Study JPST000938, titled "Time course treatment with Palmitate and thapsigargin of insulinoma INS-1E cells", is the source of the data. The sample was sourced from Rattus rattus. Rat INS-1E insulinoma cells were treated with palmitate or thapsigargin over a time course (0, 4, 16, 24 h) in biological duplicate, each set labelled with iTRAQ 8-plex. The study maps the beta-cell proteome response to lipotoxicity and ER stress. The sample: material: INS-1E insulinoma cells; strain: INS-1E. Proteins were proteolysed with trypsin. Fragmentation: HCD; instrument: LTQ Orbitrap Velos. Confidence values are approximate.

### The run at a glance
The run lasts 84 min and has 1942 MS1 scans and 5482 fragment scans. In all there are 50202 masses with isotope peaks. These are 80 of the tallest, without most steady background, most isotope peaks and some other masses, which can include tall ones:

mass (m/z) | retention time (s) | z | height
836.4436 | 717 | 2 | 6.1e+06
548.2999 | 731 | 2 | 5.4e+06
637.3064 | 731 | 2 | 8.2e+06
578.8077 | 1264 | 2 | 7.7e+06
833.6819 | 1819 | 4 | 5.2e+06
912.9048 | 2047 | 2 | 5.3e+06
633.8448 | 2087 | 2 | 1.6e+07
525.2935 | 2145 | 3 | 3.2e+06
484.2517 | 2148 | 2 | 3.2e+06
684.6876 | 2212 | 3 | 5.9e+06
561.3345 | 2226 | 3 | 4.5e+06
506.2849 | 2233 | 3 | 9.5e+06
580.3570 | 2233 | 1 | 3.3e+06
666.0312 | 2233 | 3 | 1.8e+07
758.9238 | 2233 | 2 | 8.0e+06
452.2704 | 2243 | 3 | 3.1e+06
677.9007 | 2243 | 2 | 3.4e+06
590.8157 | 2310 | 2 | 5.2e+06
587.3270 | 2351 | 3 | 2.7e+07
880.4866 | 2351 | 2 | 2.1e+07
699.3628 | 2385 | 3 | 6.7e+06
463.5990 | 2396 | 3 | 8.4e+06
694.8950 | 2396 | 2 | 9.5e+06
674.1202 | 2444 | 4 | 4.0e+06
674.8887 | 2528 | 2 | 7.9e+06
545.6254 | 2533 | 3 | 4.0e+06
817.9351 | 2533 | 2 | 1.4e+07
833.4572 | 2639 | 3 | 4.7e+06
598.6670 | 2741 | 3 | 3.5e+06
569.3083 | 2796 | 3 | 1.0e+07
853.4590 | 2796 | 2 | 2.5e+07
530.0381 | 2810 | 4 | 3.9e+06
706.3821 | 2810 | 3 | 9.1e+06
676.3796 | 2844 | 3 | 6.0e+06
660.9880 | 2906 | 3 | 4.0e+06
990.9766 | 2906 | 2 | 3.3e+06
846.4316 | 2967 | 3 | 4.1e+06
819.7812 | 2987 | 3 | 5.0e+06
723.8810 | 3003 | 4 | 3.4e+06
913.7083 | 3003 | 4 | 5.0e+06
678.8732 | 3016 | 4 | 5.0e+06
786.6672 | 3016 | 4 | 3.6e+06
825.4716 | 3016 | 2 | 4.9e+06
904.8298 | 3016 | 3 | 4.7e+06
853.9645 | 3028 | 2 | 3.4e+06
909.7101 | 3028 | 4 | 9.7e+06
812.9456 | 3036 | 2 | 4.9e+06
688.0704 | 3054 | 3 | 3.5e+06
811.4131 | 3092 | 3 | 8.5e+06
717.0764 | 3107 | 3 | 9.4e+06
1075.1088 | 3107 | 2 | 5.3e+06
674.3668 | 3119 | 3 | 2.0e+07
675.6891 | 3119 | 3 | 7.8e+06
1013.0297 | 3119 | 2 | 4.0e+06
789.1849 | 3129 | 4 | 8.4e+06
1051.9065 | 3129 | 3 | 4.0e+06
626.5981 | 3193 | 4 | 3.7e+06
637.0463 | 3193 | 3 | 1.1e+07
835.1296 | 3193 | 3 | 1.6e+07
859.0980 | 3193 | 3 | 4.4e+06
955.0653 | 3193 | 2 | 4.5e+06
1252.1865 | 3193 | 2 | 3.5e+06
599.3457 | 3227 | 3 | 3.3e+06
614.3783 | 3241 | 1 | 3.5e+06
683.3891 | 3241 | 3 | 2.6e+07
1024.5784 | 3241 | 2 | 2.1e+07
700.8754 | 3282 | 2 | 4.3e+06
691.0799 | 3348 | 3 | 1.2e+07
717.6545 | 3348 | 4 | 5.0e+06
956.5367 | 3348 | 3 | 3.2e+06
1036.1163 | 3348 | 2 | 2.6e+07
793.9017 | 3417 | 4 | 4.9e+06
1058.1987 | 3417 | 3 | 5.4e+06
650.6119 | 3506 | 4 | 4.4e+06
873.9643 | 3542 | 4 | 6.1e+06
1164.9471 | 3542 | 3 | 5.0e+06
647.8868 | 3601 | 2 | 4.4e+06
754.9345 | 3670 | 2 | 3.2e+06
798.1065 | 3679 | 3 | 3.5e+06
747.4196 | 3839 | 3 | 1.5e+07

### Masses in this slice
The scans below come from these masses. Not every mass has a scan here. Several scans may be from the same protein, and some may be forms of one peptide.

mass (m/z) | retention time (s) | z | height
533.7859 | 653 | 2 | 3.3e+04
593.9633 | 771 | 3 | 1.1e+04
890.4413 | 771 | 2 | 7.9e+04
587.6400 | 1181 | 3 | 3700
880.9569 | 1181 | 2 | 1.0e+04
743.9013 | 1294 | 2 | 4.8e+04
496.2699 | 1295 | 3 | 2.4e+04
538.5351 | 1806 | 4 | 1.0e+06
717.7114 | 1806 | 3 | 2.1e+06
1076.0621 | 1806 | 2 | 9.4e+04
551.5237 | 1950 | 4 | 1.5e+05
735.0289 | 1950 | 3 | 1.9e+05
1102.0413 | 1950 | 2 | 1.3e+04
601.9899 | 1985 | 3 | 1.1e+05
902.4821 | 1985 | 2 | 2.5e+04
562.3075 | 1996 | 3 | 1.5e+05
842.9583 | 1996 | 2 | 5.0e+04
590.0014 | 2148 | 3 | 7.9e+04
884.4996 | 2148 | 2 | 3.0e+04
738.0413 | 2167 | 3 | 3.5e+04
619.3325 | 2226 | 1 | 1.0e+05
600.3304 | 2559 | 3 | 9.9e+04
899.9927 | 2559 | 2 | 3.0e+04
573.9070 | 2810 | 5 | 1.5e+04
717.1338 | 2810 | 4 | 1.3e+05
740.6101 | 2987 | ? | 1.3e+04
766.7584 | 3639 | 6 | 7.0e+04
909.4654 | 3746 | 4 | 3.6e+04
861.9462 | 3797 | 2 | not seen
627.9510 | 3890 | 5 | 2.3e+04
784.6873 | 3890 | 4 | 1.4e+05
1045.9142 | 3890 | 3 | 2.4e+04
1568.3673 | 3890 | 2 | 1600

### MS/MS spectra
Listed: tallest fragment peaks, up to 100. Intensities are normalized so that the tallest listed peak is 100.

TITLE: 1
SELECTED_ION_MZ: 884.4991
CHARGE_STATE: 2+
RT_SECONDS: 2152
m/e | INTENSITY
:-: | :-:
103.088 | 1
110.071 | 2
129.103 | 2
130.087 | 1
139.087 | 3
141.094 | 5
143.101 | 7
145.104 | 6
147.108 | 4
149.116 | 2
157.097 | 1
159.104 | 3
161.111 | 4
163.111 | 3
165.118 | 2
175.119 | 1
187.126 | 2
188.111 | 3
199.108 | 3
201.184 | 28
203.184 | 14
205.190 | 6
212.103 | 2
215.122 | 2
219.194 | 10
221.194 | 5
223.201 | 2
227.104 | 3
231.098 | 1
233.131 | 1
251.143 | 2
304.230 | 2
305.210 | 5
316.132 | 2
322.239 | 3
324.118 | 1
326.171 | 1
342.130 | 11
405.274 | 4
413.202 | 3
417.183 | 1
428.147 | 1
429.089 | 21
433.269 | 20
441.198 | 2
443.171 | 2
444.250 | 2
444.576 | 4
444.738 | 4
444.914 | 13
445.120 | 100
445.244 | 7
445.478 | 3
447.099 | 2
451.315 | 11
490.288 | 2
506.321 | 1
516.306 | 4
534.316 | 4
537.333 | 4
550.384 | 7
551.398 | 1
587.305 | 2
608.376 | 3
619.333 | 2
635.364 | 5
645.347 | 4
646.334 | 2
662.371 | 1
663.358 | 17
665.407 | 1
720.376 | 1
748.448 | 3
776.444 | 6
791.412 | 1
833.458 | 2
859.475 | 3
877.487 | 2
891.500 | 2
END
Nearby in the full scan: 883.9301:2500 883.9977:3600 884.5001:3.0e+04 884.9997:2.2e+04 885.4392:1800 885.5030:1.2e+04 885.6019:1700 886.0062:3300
Putative IDs:
  [iTRAQ8plex]-QTELTPEDVK[iTRAQ8plex]: 99%
Protein: MMR_HSR1 domain containing protein RGD1359460, isoform CRA_a (Noa1, A6JCV1, Rattus norvegicus)
Assigned peaks: 305.210 = intact tag | 324.118 = int(PED-H2O) | 342.130 = int(PED) | 405.274 = a1 | 433.269 = b1 | 441.198 = int(PEDV) | 443.171 = int(TPED) | 451.315 = y1 | 506.321 = a2 | 516.306 = b2-H2O | 534.316 = b2 | 550.384 = y2 | 635.364 = a3 | 645.347 = b3-H2O | 646.334 = b3-NH3 | 663.358 = b3 | 665.407 = y3 | 748.448 = a4 | 776.444 = b4 | 859.475 = b5-H2O | 877.487 = b5 | 891.500 = y5

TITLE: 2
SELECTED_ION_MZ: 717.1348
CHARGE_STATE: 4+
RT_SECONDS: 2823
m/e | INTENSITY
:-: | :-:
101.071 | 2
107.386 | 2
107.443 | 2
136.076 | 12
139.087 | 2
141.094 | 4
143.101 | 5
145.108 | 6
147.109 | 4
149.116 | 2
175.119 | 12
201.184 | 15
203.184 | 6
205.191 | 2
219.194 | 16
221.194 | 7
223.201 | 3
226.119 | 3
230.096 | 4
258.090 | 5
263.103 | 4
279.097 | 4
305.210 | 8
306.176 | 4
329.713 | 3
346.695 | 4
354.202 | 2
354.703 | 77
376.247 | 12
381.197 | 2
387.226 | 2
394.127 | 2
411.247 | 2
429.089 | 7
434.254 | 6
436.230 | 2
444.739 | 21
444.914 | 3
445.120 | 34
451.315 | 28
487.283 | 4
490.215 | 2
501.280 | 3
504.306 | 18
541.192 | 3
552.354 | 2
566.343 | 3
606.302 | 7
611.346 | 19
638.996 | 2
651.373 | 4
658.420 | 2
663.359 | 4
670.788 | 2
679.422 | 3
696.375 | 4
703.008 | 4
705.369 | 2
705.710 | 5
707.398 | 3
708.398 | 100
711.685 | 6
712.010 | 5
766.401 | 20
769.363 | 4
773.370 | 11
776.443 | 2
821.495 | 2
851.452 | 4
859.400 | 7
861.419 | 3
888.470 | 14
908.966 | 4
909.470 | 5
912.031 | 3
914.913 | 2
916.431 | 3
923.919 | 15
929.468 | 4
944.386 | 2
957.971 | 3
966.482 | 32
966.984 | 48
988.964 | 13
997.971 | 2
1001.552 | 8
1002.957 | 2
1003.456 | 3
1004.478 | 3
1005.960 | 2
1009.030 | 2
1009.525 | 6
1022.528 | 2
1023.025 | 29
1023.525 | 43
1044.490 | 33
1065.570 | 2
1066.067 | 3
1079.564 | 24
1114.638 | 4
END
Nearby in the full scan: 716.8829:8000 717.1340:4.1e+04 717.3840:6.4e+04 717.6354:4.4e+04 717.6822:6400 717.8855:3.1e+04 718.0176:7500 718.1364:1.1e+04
Putative IDs:
  [iTRAQ8plex]-AQFDYDPQK[iTRAQ8plex]DDLIPC[Carbamidomethyl]K[iTRAQ8plex]: 99%
Protein: 55 kDa erythrocyte membrane protein (Mpp1, Q6F6B2, Rattus norvegicus)
Assigned peaks: 101.071 = imm. Q | 136.076 = imm. Y | 226.119 = int(PQ) | 230.096 = int(PC[Carbamidomethyl]-CO) | 258.090 = int(PC[Carbamidomethyl]) | 263.103 = int(FD) | 279.097 = int(DY) | 305.210 = intact tag | 306.176 = y2^2 | 354.703 = y3^2 | 376.247 = b1 | 394.127 = int(DYD) | 411.247 = y4^2 | 451.315 = y1 | 487.283 = b2-NH3 | 504.306 = b2 | 541.192 = int(FDYD) | 611.346 = y2 | 651.373 = b3 | 658.420 = int(PQK[iTRAQ8plex]) | 663.359 = int(K[iTRAQ8plex]DD) | 708.398 = y3 | 766.401 = b4 | 776.443 = int(K[iTRAQ8plex]DDL) | 851.452 = b9^2 | 888.470 = int(PQK[iTRAQ8plex]DD) | 908.966 = b10^2 | 909.470 = b10^2 M+1 | 929.468 = b5 | 957.971 = b11-NH3^2 | 966.482 = b11^2 | 966.984 = b11^2 M+1 | 1001.552 = int(PQK[iTRAQ8plex]DDL) | 1023.025 = b12^2 | 1023.525 = b12^2 M+1 | 1044.490 = b6 | 1079.564 = b13^2

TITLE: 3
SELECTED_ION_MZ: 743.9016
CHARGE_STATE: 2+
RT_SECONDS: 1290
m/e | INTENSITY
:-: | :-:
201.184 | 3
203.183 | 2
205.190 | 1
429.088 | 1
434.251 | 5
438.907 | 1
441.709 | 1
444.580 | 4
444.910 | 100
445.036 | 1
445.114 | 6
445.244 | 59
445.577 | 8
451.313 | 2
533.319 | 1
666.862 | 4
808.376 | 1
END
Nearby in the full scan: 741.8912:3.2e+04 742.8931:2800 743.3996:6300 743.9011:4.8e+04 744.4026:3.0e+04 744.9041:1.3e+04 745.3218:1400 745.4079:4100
Putative IDs:
  [iTRAQ8plex]-EVC[Carbamidomethyl]DEVK[iTRAQ8plex]: 90%
Protein: Serine hydroxymethyltransferase (Shmt2, A6HQW0, Rattus norvegicus)
Assigned peaks: 434.251 = b1 | 451.313 = y1 | 533.319 = b2 | 808.376 = b4

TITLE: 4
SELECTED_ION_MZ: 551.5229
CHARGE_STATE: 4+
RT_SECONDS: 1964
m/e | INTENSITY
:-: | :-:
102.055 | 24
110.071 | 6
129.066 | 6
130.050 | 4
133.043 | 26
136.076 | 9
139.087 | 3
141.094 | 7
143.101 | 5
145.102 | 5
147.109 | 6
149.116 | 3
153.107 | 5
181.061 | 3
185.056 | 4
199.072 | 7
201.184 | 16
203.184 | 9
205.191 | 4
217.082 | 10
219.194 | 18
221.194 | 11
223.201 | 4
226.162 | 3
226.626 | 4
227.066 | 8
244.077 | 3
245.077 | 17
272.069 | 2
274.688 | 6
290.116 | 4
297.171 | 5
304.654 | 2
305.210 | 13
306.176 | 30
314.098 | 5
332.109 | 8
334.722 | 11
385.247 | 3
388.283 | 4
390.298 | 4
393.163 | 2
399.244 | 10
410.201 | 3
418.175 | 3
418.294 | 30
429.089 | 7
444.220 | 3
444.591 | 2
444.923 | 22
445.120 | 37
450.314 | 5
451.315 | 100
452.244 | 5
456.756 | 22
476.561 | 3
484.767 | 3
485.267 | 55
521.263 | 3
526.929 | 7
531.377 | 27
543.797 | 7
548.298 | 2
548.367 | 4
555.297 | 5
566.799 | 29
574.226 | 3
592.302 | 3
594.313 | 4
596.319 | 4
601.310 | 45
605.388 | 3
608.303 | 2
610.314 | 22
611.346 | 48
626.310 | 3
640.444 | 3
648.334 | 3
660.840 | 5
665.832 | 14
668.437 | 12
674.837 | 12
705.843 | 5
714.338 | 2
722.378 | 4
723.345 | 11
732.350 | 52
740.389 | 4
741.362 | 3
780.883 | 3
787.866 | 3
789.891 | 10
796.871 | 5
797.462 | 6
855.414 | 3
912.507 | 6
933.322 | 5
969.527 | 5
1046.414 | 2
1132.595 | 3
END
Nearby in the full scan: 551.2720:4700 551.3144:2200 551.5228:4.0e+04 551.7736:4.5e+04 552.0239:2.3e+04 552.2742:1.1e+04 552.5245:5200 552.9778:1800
Putative IDs:
  [iTRAQ8plex]-IIHEDGYSEDEC[Carbamidomethyl]K[iTRAQ8plex]: 99%
Protein: Guanine nucleotide-binding protein G(i) subunit alpha-3 (Gnai3, P08753, Rattus norvegicus)
Assigned peaks: 102.055 = imm. E | 110.071 = imm. H | 133.043 = imm. C(cam) | 136.076 = imm. Y | 199.072 = int(SE-H2O) | 217.082 = int(SE) | 226.162 = y1^2 | 227.066 = int(ED-H2O) | 245.077 = int(ED) | 305.210 = intact tag | 306.176 = y2^2 | 314.098 = int(SED-H2O) | 332.109 = int(SED) | 334.722 = b3^2 | 390.298 = a1 | 399.244 = b4^2 | 418.294 = b1 | 451.315 = y1 | 456.756 = b5^2 | 485.267 = b6^2 | 531.377 = b2 | 566.799 = b7^2 | 601.310 = b8-H2O^2 | 610.314 = b8^2 | 611.346 = y2 | 640.444 = a3 | 665.832 = b9-H2O^2 | 668.437 = b3 | 674.837 = b9^2 | 722.378 = y3-H2O | 732.350 = b10^2 | 740.389 = y3 | 787.866 = b11-H2O^2 | 796.871 = b11^2 | 855.414 = y4 | 912.507 = b5 | 969.527 = b6 | 1132.595 = b7

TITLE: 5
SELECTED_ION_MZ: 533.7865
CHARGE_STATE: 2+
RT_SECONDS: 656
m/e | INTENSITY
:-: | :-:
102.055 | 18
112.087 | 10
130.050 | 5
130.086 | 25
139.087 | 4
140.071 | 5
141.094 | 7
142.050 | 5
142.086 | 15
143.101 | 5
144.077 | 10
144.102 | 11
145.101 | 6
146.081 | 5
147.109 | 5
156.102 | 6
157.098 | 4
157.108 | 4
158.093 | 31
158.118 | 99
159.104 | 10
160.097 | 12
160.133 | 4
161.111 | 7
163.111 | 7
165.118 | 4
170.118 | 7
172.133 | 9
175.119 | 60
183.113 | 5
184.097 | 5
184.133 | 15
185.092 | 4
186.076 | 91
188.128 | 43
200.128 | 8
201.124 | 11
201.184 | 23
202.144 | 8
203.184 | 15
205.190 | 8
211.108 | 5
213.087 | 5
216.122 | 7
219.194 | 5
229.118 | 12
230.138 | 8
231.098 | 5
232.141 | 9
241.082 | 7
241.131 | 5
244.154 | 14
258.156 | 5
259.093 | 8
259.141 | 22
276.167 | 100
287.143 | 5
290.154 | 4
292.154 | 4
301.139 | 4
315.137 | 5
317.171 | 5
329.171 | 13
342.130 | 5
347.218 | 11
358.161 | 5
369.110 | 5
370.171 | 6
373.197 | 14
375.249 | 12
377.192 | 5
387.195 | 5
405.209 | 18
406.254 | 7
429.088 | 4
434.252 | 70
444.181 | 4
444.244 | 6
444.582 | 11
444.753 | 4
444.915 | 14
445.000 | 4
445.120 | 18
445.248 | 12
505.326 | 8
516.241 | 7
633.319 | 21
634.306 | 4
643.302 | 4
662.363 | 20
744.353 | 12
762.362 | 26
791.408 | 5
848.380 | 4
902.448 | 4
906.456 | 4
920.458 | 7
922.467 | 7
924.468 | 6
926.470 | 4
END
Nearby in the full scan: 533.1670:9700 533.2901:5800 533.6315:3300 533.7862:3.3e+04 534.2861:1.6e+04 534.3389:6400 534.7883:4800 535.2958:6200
Putative IDs: no reliable match

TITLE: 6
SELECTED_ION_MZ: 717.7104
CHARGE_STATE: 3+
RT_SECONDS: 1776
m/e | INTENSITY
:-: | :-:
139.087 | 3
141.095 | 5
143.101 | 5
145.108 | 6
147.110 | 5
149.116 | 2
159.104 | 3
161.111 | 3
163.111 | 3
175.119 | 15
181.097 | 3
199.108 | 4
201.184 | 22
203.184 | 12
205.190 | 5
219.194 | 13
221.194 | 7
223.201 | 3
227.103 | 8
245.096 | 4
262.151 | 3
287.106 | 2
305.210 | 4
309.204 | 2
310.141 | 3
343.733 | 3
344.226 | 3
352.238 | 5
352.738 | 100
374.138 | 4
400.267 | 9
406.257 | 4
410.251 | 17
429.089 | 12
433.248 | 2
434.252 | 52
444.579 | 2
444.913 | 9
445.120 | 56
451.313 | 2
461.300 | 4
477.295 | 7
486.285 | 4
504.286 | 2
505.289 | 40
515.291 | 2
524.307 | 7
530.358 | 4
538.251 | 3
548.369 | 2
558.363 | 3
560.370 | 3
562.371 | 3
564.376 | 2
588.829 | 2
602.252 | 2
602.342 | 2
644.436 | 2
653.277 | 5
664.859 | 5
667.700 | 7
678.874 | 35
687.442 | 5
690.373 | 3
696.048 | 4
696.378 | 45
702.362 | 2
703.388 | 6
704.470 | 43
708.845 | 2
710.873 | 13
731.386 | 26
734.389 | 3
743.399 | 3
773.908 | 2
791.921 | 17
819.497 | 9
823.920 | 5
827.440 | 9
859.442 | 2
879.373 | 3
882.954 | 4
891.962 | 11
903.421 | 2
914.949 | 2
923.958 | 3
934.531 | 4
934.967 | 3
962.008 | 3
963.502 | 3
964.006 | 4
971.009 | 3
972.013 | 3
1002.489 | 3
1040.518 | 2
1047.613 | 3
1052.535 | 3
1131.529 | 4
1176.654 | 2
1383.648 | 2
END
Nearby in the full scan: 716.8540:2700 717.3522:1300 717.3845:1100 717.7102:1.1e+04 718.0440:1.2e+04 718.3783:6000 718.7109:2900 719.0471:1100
Putative IDs:
  [iTRAQ8plex]-EAPEPM[Oxidation]ELDDPK[iTRAQ8plex]R: 99%
Protein: Signal transducer and activator of transcription 1 (Stat1, A0A0G2JX93, Rattus norvegicus)
Assigned peaks: 175.119 = y1 | 199.108 = int(PE-CO) | 227.103 = int(PE) | 245.096 = int(PM[Oxidation]) | 305.210 = intact tag | 344.226 = y3-NH3^2 | 352.738 = y3^2 | 374.138 = int(EPM[Oxidation]) | 406.257 = a1 | 410.251 = y4^2 | 434.252 = b1 | 477.295 = a2 | 505.289 = b2 | 524.307 = y6^2 | 530.358 = int(PK[iTRAQ8plex]) | 588.829 = y7^2 | 602.252 = int(PM[Oxidation]ELD) | 602.342 = b3 | 678.874 = y9-CH4SO^2 | 687.442 = y3-NH3 | 696.378 = p-CH4SO^3 | 702.362 = y9-NH3^2 | 703.388 = a4 | 704.470 = y3 | 710.873 = y9^2 | 731.386 = b4 | 791.921 = y11-CH4SO^2 | 819.497 = y4 | 823.920 = y11^2 | 827.440 = y12-CH4SO^2 | 859.442 = y12^2 | 934.531 = y5 | 1040.518 = b7-CH4SO | 1047.613 = y6 | 1176.654 = y7 | 1383.648 = b10-CH4SO

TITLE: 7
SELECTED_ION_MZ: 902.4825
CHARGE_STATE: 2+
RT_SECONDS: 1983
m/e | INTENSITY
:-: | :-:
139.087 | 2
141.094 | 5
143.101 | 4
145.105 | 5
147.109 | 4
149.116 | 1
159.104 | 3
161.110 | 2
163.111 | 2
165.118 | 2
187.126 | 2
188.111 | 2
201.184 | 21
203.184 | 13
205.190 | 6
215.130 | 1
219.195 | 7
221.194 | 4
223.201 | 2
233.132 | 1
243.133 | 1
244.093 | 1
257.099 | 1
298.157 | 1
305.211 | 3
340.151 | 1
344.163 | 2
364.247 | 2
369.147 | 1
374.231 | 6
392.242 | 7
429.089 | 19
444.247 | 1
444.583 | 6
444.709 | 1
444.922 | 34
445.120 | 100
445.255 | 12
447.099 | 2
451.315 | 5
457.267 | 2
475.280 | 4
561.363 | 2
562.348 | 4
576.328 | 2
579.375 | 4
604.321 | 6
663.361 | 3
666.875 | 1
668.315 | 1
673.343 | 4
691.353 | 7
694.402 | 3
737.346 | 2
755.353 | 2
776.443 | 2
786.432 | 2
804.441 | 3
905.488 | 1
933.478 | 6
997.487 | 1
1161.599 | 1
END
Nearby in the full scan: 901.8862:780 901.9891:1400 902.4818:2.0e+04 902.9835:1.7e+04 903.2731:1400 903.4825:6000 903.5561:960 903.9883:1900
Putative IDs:
  [iTRAQ8plex]-SM[Oxidation]ESIEIDQK[iTRAQ8plex]: 90%
Protein: Dual specificity mitogen-activated protein kinase kinase 7 (Map2k7, Q4KSH7, Rattus norvegicus)
Assigned peaks: 305.211 = intact tag | 364.247 = a1 | 392.242 = b1 | 451.315 = y1 | 475.280 = b2-CH4SO | 561.363 = y2-H2O | 562.348 = y2-NH3 | 579.375 = y2 | 604.321 = b3-CH4SO | 668.315 = b3 | 691.353 = b4-CH4SO | 694.402 = y3 | 737.346 = b4-H2O | 755.353 = b4 | 804.441 = b5-CH4SO | 933.478 = b6-CH4SO | 997.487 = b6 | 1161.599 = b8-CH4SO

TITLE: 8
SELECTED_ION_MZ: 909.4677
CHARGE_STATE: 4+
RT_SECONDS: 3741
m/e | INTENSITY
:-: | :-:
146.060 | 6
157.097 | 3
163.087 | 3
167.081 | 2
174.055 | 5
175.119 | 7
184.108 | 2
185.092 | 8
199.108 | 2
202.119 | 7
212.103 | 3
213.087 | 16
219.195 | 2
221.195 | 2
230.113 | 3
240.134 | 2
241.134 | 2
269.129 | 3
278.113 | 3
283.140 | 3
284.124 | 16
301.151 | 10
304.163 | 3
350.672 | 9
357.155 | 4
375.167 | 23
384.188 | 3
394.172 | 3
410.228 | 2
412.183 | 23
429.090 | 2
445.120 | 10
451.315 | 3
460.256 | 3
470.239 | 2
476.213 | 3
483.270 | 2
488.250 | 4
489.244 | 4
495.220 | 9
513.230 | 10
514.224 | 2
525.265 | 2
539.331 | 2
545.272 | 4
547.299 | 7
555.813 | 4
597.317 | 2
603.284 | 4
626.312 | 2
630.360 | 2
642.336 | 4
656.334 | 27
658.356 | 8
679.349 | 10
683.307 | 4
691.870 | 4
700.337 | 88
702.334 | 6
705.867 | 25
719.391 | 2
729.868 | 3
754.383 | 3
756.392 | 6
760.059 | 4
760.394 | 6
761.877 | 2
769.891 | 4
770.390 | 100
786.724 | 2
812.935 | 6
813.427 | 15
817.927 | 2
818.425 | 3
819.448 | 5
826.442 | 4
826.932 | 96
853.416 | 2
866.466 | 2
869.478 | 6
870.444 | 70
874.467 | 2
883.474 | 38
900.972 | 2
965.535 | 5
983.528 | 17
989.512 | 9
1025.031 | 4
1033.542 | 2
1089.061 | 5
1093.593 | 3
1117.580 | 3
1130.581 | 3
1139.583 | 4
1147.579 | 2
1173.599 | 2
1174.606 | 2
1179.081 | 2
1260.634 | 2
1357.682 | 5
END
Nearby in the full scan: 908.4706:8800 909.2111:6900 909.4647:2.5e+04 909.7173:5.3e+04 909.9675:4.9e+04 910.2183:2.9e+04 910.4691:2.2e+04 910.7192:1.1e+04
Putative IDs: no peptide assigned

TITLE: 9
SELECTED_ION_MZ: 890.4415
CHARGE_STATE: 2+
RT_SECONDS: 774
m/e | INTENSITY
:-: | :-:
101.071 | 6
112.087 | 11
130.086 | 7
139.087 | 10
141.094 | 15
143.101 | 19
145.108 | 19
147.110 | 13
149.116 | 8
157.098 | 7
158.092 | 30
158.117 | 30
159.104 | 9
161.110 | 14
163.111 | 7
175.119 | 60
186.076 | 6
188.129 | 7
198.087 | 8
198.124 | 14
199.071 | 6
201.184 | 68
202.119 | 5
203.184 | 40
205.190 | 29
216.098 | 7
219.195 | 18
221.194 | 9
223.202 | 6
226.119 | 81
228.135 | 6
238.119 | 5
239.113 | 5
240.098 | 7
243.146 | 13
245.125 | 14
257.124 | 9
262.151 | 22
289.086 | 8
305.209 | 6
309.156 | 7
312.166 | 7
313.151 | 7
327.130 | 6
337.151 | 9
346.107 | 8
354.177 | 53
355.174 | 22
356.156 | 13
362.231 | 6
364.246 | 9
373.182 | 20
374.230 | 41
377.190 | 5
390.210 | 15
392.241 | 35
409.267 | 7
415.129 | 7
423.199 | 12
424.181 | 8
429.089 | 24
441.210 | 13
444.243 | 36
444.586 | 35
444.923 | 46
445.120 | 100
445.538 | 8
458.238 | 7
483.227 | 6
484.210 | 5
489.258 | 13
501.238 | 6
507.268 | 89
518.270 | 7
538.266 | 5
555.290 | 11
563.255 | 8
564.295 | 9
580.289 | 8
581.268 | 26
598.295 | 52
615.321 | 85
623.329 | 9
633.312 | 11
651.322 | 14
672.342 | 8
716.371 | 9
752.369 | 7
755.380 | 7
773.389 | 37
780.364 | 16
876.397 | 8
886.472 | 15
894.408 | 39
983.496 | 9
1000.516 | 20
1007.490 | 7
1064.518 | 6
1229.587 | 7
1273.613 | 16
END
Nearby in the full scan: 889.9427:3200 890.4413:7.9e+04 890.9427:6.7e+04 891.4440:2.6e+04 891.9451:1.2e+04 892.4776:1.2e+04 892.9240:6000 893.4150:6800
Putative IDs:
  [iTRAQ8plex]-SDGSENLGTPQQSR: 99%
Protein: Pericentriolar material 1 (Pcm1, A0A8I5ZUW5, Rattus norvegicus)
Assigned peaks: 101.071 = imm. Q | 112.087 = imm. R-NH3 | 158.092 = y1-NH3 | 175.119 = y1 | 245.125 = y2-NH3 | 262.151 = y2 | 305.209 = intact tag | 354.177 = int(PQQ) | 364.246 = a1 | 373.182 = y3-NH3 | 390.210 = y3 | 392.241 = b1 | 441.210 = int(PQQS) | 489.258 = b2-H2O | 501.238 = y4-NH3 | 507.268 = b2 | 518.270 = y4 | 564.295 = b3 | 598.295 = y5-NH3 | 615.321 = y5 | 623.329 = a4 | 633.312 = b4-H2O | 651.322 = b4 | 716.371 = y6 | 752.369 = a5 | 755.380 = y7-H2O | 773.389 = y7 | 780.364 = b5 | 876.397 = b6-H2O | 886.472 = y8 | 894.408 = b6 | 983.496 = y9-NH3 | 1000.516 = y9 | 1007.490 = b7 | 1064.518 = b8 | 1273.613 = y12

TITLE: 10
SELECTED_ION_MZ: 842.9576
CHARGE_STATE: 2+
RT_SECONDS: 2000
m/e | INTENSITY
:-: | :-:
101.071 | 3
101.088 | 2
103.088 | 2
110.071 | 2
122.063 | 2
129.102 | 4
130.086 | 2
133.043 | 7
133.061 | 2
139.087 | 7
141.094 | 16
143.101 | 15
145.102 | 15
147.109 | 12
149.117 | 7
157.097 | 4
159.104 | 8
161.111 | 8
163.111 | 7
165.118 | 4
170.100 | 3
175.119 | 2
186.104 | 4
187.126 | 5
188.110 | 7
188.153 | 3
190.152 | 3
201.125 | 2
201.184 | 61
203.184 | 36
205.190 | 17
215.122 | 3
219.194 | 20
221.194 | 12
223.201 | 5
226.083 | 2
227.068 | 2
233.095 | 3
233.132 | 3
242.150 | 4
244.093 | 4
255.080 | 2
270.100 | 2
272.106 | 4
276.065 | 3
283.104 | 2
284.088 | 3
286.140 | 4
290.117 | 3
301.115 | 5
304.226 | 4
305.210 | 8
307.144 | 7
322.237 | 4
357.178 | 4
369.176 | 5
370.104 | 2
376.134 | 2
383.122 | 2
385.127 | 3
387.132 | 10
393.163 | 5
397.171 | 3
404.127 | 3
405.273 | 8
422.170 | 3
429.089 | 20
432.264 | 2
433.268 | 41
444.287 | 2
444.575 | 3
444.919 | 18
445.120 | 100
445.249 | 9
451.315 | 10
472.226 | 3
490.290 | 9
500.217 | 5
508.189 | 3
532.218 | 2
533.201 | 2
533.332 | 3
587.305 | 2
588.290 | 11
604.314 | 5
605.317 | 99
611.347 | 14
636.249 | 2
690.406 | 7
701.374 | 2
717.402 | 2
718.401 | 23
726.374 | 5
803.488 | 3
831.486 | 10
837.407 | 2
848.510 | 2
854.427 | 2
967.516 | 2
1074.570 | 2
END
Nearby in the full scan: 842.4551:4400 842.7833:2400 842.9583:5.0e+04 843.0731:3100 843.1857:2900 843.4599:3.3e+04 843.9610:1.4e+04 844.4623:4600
Putative IDs:
  [iTRAQ8plex]-QGDILQDC[Carbamidomethyl]K[iTRAQ8plex]: 99%
Protein: GC-rich sequence DNA-binding factor 2 (Gcfc2, A0A8I6AVA2, Rattus norvegicus)
Assigned peaks: 101.071 = imm. Q | 133.043 = imm. C(cam) | 286.140 = int(GDI) | 305.210 = intact tag | 357.178 = int(LQD) | 404.127 = int(QDC[Carbamidomethyl]) | 405.273 = a1 | 433.268 = b1 | 451.315 = y1 | 490.290 = b2 | 587.305 = b3-H2O | 588.290 = b3-NH3 | 605.317 = b3 | 611.347 = y2 | 690.406 = a4 | 701.374 = b4-NH3 | 718.401 = b4 | 726.374 = y3 | 803.488 = a5 | 831.486 = b5 | 837.407 = y4-NH3 | 854.427 = y4 | 967.516 = y5 | 1074.570 = b7

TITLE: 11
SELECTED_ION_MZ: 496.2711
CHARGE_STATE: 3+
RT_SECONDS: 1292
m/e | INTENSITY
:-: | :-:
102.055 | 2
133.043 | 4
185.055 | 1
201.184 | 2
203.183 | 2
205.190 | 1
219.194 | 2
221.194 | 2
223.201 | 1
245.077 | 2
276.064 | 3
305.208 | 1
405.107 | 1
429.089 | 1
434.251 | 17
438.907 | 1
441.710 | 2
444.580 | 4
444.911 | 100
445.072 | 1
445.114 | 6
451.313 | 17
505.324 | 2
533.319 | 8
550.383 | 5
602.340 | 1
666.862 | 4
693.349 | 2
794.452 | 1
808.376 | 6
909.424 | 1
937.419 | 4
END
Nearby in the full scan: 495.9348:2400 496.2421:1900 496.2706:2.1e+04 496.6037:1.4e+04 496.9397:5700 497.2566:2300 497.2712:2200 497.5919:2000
Same neutral mass as scan 3, at another charge and at about the same time. Recurring here: scan 3's b1, b2, b4 and y1.
Putative IDs:
  [iTRAQ8plex]-EVC[Carbamidomethyl]DEVK[iTRAQ8plex]: 99%
Protein: Serine hydroxymethyltransferase (Shmt2, A6HQW0, Rattus norvegicus)
Assigned peaks: 102.055 = imm. E | 133.043 = imm. C(cam) | 305.208 = intact tag | 405.107 = int(C[Carbamidomethyl]DE) | 434.251 = b1 | 451.313 = y1 | 505.324 = a2 | 533.319 = b2 | 550.383 = y2 | 693.349 = b3 | 794.452 = y4 | 808.376 = b4 | 909.424 = a5 | 937.419 = b5

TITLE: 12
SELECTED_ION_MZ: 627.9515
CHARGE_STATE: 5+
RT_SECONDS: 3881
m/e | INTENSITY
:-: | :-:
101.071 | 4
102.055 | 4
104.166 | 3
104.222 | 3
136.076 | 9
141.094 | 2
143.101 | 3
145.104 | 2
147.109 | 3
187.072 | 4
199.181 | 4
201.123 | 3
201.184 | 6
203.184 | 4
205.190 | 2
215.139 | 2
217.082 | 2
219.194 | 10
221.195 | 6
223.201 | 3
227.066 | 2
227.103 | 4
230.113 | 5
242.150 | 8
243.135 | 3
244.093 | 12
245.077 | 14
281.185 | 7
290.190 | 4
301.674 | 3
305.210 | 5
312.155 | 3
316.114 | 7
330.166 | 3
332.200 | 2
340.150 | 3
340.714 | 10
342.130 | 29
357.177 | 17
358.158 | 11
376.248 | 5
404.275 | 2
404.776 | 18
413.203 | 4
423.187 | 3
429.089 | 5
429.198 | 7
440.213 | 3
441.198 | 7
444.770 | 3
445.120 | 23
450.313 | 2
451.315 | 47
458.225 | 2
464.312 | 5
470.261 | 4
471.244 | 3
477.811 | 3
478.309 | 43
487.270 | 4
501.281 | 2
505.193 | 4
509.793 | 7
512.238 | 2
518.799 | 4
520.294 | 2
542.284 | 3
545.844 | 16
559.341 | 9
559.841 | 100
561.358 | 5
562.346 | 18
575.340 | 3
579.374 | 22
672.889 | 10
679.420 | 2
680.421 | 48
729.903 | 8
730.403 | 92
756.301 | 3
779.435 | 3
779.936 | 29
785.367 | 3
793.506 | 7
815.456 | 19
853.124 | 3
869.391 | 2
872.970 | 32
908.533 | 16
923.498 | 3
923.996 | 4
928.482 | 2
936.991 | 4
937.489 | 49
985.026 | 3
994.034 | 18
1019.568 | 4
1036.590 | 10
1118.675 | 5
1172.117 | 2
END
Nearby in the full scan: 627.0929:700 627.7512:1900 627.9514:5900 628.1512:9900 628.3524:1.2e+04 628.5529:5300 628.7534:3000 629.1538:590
Putative IDs:
  [iTRAQ8plex]-AK[iTRAQ8plex]FYPEDVADELIQDITQK[iTRAQ8plex]: 99%
Protein: Ezrin (Ezr, P31977, Rattus norvegicus)
Assigned peaks: 101.071 = imm. Q | 102.055 = imm. E | 136.076 = imm. Y | 187.072 = int(AD) | 215.139 = int(IT) | 217.082 = int(ED-CO) | 227.066 = int(ED-H2O) | 227.103 = int(PE) | 230.113 = int(TQ) | 242.150 = int(IQ) | 243.135 = int(EL) | 244.093 = int(QD) | 245.077 = int(ED) | 290.190 = y2^2 | 305.210 = intact tag | 312.155 = int(DIT-H2O) | 316.114 = int(ADE) | 330.166 = int(DIT) | 332.200 = y3-NH3^2 | 340.150 = int(DEL-H2O) | 340.714 = y3^2 | 342.130 = int(PED) | 357.177 = int(IQD) | 358.158 = int(DEL) | 376.248 = b1 | 404.776 = b2^2 | 429.198 = int(ADEL) | 441.198 = int(PEDV) | 451.315 = y1 | 458.225 = int(QDIT) | 470.261 = int(LIQD) | 471.244 = int(DELI) | 478.309 = b3^2 | 505.193 = int(YPED) | 509.793 = y6-H2O^2 | 512.238 = int(PEDVA) | 518.799 = y6^2 | 559.841 = b4^2 | 561.358 = y2-H2O | 562.346 = y2-NH3 | 575.340 = y7^2 | 579.374 = y2 | 672.889 = b6^2 | 680.421 = y3 | 730.403 = b7^2 | 779.936 = b8^2 | 793.506 = y4 | 815.456 = b9^2 | 872.970 = b10^2 | 908.533 = y5 | 928.482 = b11-H2O^2 | 937.489 = b11^2 | 985.026 = b12-H2O^2 | 994.034 = b12^2 | 1019.568 = y6-NH3 | 1036.590 = y6 | 1118.675 = b4 | 1172.117 = b15^2

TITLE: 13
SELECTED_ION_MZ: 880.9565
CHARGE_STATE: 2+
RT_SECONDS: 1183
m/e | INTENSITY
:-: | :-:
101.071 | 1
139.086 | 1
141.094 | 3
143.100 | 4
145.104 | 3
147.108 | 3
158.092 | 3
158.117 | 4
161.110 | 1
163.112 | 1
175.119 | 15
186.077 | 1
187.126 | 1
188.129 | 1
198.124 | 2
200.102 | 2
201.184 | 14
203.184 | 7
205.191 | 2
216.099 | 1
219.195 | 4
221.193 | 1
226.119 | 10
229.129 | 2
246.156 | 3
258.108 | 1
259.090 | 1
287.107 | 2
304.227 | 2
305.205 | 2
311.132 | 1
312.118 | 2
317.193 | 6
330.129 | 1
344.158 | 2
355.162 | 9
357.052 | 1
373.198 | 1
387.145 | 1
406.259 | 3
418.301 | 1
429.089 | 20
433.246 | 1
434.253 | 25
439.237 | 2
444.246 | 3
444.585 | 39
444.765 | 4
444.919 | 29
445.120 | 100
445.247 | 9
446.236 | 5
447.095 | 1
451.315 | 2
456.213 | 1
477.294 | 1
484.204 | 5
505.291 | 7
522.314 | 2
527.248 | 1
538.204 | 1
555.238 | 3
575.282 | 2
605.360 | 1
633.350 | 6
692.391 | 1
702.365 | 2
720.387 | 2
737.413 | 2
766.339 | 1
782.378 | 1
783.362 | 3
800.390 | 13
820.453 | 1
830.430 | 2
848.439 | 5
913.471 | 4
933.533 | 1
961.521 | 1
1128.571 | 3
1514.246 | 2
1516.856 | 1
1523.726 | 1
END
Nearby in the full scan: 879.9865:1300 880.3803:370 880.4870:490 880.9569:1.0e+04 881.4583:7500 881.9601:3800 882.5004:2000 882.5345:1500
Putative IDs:
  [iTRAQ8plex]-EAQSQLPQEEAAR: 99%
Protein: FA complementation group G (Fancg, A0A0G2JWL4, Rattus norvegicus)
Assigned peaks: 101.071 = imm. Q | 158.092 = y1-NH3 | 175.119 = y1 | 229.129 = y2-NH3 | 246.156 = y2 | 312.118 = int(EEA-H2O) | 317.193 = y3 | 330.129 = int(EEA) | 344.158 = int(QSQ) | 355.162 = int(PQE) | 387.145 = int(QEE) | 406.259 = a1 | 434.253 = b1 | 446.236 = y4 | 477.294 = a2 | 484.204 = int(PQEE) | 505.291 = b2 | 555.238 = int(PQEEA) | 575.282 = y5 | 605.360 = a3 | 633.350 = b3 | 692.391 = a4 | 702.365 = b4-H2O | 720.387 = b4 | 782.378 = y7-H2O | 783.362 = y7-NH3 | 800.390 = y7 | 820.453 = a5 | 830.430 = b5-H2O | 848.439 = b5 | 913.471 = y8 | 933.533 = a6 | 961.521 = b6 | 1128.571 = y10

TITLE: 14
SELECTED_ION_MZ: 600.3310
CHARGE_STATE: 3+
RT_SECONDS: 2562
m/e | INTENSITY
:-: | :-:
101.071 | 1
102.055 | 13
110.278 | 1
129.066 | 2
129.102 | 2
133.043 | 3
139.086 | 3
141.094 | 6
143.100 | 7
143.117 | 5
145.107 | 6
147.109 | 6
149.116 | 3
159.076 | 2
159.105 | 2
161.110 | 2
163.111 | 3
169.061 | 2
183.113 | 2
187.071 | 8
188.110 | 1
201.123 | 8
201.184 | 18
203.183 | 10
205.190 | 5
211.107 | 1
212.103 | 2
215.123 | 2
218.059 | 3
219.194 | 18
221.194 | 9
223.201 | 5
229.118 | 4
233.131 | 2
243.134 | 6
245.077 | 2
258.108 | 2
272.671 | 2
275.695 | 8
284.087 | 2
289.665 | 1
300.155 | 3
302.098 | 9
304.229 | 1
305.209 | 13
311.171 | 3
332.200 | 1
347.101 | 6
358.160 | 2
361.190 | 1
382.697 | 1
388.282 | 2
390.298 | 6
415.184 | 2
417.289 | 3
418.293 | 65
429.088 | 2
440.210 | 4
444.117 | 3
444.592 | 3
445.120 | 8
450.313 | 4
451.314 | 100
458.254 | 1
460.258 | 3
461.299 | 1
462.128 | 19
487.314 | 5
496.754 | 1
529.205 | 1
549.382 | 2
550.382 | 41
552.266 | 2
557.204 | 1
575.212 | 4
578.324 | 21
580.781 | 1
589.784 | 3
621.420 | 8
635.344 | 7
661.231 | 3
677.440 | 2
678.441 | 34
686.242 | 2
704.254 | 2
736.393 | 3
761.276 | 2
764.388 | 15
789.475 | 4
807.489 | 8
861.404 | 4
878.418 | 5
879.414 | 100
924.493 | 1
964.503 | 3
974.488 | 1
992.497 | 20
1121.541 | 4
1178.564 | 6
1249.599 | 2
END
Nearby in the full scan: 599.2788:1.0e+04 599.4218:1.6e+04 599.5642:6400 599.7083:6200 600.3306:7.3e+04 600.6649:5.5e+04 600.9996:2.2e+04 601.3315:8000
Putative IDs:
  [iTRAQ8plex]-IC[Carbamidomethyl]GEDLEGAVK[iTRAQ8plex]: 99%
Protein: Endosome/lysosome-associated apoptosis and autophagy regulator 1 (Elapor1, B2RYC5, Rattus norvegicus)
Assigned peaks: 101.071 = int(GA-CO) | 102.055 = imm. E | 129.066 = int(GA) | 133.043 = imm. C(cam) | 159.076 = int(GE-CO) | 169.061 = int(GE-H2O) | 187.071 = int(GE) | 201.123 = int(DL-CO) | 218.059 = int(C[Carbamidomethyl]G) | 229.118 = int(DL) | 243.134 = int(LE) | 245.077 = int(ED) | 258.108 = int(EGA) | 275.695 = y2^2 | 284.087 = int(GED-H2O) | 300.155 = int(LEG) | 302.098 = int(GED) | 305.209 = intact tag | 347.101 = int(C[Carbamidomethyl]GE) | 358.160 = int(EDL) | 390.298 = a1 | 415.184 = int(GEDL) | 418.293 = b1 | 451.314 = y1 | 462.128 = int(C[Carbamidomethyl]GED) | 550.382 = y2 | 578.324 = b2 | 621.420 = y3 | 635.344 = b3 | 678.441 = y4 | 736.393 = a4 | 764.388 = b4 | 789.475 = y5-H2O | 807.489 = y5 | 861.404 = b5-H2O | 879.414 = b5 | 964.503 = a6 | 974.488 = b6-H2O | 992.497 = b6 | 1121.541 = b7 | 1178.564 = b8 | 1249.599 = b9

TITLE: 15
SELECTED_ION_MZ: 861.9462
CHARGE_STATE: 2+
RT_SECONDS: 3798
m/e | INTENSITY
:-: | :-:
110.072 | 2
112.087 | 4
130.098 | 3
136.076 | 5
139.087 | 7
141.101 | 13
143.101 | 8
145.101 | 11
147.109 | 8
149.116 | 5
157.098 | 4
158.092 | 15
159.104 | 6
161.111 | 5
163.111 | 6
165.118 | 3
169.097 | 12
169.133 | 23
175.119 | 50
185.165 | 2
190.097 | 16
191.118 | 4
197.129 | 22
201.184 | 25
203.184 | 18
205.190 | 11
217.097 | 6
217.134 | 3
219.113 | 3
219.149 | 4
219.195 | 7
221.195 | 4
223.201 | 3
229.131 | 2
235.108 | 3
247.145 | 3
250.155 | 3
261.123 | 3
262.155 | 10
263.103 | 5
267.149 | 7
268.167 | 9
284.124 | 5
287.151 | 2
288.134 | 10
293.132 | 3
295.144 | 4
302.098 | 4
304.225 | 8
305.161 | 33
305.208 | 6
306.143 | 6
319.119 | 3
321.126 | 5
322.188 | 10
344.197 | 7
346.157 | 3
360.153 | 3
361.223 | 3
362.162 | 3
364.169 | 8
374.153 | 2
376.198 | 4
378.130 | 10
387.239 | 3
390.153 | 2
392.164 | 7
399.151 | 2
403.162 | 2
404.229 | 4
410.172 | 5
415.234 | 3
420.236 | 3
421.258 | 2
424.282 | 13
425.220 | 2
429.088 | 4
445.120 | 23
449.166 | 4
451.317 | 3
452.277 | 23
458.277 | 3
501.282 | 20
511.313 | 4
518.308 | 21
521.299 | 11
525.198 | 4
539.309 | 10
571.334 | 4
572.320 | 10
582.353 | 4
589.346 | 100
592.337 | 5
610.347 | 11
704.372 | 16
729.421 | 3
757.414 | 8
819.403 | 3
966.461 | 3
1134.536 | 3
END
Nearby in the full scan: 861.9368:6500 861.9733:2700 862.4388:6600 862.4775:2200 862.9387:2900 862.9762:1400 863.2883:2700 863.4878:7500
Putative IDs:
  [iTRAQ8plex]-FSAFFDDAPVFR: 99%
Protein: Pre-mRNA-splicing factor ATP-dependent RNA helicase DHX16 (Dhx16, A0A9K3Y7B8, Rattus norvegicus)
Assigned peaks: 112.087 = imm. R-NH3 | 141.101 = int(AP-CO) | 158.092 = y1-NH3 | 169.097 = int(AP) | 169.133 = int(PV-CO) | 175.119 = y1 | 191.118 = int(AF-CO) | 197.129 = int(PV) | 219.113 = int(AF) | 219.149 = int(VF-CO) | 235.108 = int(FD-CO) | 247.145 = int(VF) | 263.103 = int(FD) | 267.149 = int(FF-CO) | 268.167 = int(APV) | 284.124 = int(DAP) | 288.134 = int(SAF-H2O) | 295.144 = int(FF) | 302.098 = int(DDA) | 305.161 = y2-NH3 | 305.208 = intact tag | 306.143 = int(SAF) | 322.188 = y2 | 344.197 = int(PVF) | 378.130 = int(FDD) | 399.151 = int(DDAP) | 404.229 = y3-NH3 | 410.172 = int(FFD) | 415.234 = int(APVF) | 421.258 = y3 | 424.282 = a1 | 449.166 = int(FDDA) | 452.277 = b1 | 501.282 = y4-NH3 | 511.313 = a2 | 518.308 = y4 | 521.299 = b2-H2O | 525.198 = int(FFDD) | 539.309 = b2 | 572.320 = y5-NH3 | 582.353 = a3 | 589.346 = y5 | 592.337 = b3-H2O | 610.347 = b3 | 704.372 = y6 | 729.421 = a4 | 757.414 = b4 | 819.403 = y7 | 966.461 = y8 | 1134.536 = b7

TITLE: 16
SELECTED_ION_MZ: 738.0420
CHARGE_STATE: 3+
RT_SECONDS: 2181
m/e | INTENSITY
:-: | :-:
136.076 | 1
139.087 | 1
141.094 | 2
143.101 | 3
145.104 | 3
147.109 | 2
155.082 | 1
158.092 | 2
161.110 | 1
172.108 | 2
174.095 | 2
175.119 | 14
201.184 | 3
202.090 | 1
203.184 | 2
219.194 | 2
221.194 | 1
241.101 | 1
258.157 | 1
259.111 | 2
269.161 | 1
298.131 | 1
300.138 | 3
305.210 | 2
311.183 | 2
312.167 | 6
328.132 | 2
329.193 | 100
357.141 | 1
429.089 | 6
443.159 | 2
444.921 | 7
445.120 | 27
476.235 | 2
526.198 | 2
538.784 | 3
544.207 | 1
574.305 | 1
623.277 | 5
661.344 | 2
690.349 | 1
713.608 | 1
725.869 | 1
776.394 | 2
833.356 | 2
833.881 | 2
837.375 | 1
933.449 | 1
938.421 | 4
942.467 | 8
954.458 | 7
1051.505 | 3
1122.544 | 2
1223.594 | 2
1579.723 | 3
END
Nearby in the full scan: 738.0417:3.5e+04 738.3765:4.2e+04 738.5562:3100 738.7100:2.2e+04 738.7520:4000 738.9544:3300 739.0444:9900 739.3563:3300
Putative IDs:
  [iTRAQ8plex]-PGSDTALTVDRTYSDPGR: 90%
Protein: Transmembrane and coiled-coil domain family 3 (Tmcc3, D3ZLE2, Rattus norvegicus)
Assigned peaks: 136.076 = imm. Y | 155.082 = int(PG) | 158.092 = y1-NH3 | 175.119 = y1 | 258.157 = int(RT) | 305.210 = intact tag | 311.183 = y3-H2O | 312.167 = y3-NH3 | 329.193 = y3 | 357.141 = int(SDPG) | 476.235 = y8^2 | 661.344 = b4 | 690.349 = y12^2 | 725.869 = y13^2 | 776.394 = y14^2 | 933.449 = y8-H2O | 942.467 = b15^2

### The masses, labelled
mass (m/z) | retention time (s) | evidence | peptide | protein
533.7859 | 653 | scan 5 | unknown | -
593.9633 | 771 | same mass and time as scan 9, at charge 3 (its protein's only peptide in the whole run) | [iTRAQ8plex]-SDGSENLGTPQQSR | Pcm1 (rests on one peptide)
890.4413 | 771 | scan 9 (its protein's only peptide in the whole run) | [iTRAQ8plex]-SDGSENLGTPQQSR | Pcm1 (rests on one peptide)
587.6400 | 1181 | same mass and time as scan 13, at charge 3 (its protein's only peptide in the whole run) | [iTRAQ8plex]-EAQSQLPQEEAAR | Fancg (rests on one peptide)
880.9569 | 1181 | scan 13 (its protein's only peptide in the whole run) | [iTRAQ8plex]-EAQSQLPQEEAAR | Fancg (rests on one peptide)
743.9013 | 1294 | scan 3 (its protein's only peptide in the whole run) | [iTRAQ8plex]-EVC[Carbamidomethyl]DEVK[iTRAQ8plex] | Shmt2 (rests on one peptide)
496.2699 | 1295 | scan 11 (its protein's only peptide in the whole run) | [iTRAQ8plex]-EVC[Carbamidomethyl]DEVK[iTRAQ8plex] | Shmt2 (rests on one peptide)
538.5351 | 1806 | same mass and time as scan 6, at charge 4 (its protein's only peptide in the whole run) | [iTRAQ8plex]-EAPEPM[Oxidation]ELDDPK[iTRAQ8plex]R | Stat1 (rests on one peptide)
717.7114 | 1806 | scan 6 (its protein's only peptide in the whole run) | [iTRAQ8plex]-EAPEPM[Oxidation]ELDDPK[iTRAQ8plex]R | Stat1 (rests on one peptide)
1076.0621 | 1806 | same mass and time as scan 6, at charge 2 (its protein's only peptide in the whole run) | [iTRAQ8plex]-EAPEPM[Oxidation]ELDDPK[iTRAQ8plex]R | Stat1 (rests on one peptide)
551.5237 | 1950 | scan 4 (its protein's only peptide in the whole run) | [iTRAQ8plex]-IIHEDGYSEDEC[Carbamidomethyl]K[iTRAQ8plex] | Gnai3 (rests on one peptide)
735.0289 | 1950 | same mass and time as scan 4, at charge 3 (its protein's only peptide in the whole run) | [iTRAQ8plex]-IIHEDGYSEDEC[Carbamidomethyl]K[iTRAQ8plex] | Gnai3 (rests on one peptide)
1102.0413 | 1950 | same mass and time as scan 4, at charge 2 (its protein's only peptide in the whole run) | [iTRAQ8plex]-IIHEDGYSEDEC[Carbamidomethyl]K[iTRAQ8plex] | Gnai3 (rests on one peptide)
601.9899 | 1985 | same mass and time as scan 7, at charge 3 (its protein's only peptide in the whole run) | [iTRAQ8plex]-SM[Oxidation]ESIEIDQK[iTRAQ8plex] | Map2k7 (rests on one peptide)
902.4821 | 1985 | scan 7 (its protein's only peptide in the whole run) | [iTRAQ8plex]-SM[Oxidation]ESIEIDQK[iTRAQ8plex] | Map2k7 (rests on one peptide)
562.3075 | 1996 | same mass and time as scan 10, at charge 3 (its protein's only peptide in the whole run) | [iTRAQ8plex]-QGDILQDC[Carbamidomethyl]K[iTRAQ8plex] | Gcfc2 (rests on one peptide)
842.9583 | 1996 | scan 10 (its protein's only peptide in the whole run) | [iTRAQ8plex]-QGDILQDC[Carbamidomethyl]K[iTRAQ8plex] | Gcfc2 (rests on one peptide)
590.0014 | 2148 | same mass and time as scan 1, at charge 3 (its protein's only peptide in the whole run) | [iTRAQ8plex]-QTELTPEDVK[iTRAQ8plex] | Noa1 (rests on one peptide)
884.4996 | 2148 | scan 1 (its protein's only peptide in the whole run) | [iTRAQ8plex]-QTELTPEDVK[iTRAQ8plex] | Noa1 (rests on one peptide)
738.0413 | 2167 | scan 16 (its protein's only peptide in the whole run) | [iTRAQ8plex]-PGSDTALTVDRTYSDPGR | Tmcc3 (rests on one peptide)
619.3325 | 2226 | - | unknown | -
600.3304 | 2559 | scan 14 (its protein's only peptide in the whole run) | [iTRAQ8plex]-IC[Carbamidomethyl]GEDLEGAVK[iTRAQ8plex] | Elapor1 (rests on one peptide)
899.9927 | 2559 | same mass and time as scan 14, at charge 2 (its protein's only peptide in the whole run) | [iTRAQ8plex]-IC[Carbamidomethyl]GEDLEGAVK[iTRAQ8plex] | Elapor1 (rests on one peptide)
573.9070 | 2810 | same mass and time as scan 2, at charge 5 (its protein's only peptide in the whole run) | [iTRAQ8plex]-AQFDYDPQK[iTRAQ8plex]DDLIPC[Carbamidomethyl]K[iTRAQ8plex] | Mpp1 (rests on one peptide)
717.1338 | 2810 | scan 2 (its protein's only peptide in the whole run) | [iTRAQ8plex]-AQFDYDPQK[iTRAQ8plex]DDLIPC[Carbamidomethyl]K[iTRAQ8plex] | Mpp1 (rests on one peptide)
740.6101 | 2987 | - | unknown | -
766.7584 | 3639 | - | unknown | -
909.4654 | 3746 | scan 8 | unknown | -
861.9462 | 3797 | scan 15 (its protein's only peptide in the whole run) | [iTRAQ8plex]-FSAFFDDAPVFR | Dhx16 (rests on one peptide)
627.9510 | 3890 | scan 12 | [iTRAQ8plex]-AK[iTRAQ8plex]FYPEDVADELIQDITQK[iTRAQ8plex] | Ezr
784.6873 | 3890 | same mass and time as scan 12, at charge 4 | [iTRAQ8plex]-AK[iTRAQ8plex]FYPEDVADELIQDITQK[iTRAQ8plex] | Ezr
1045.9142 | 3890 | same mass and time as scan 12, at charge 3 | [iTRAQ8plex]-AK[iTRAQ8plex]FYPEDVADELIQDITQK[iTRAQ8plex] | Ezr
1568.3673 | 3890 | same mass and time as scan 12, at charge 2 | [iTRAQ8plex]-AK[iTRAQ8plex]FYPEDVADELIQDITQK[iTRAQ8plex] | Ezr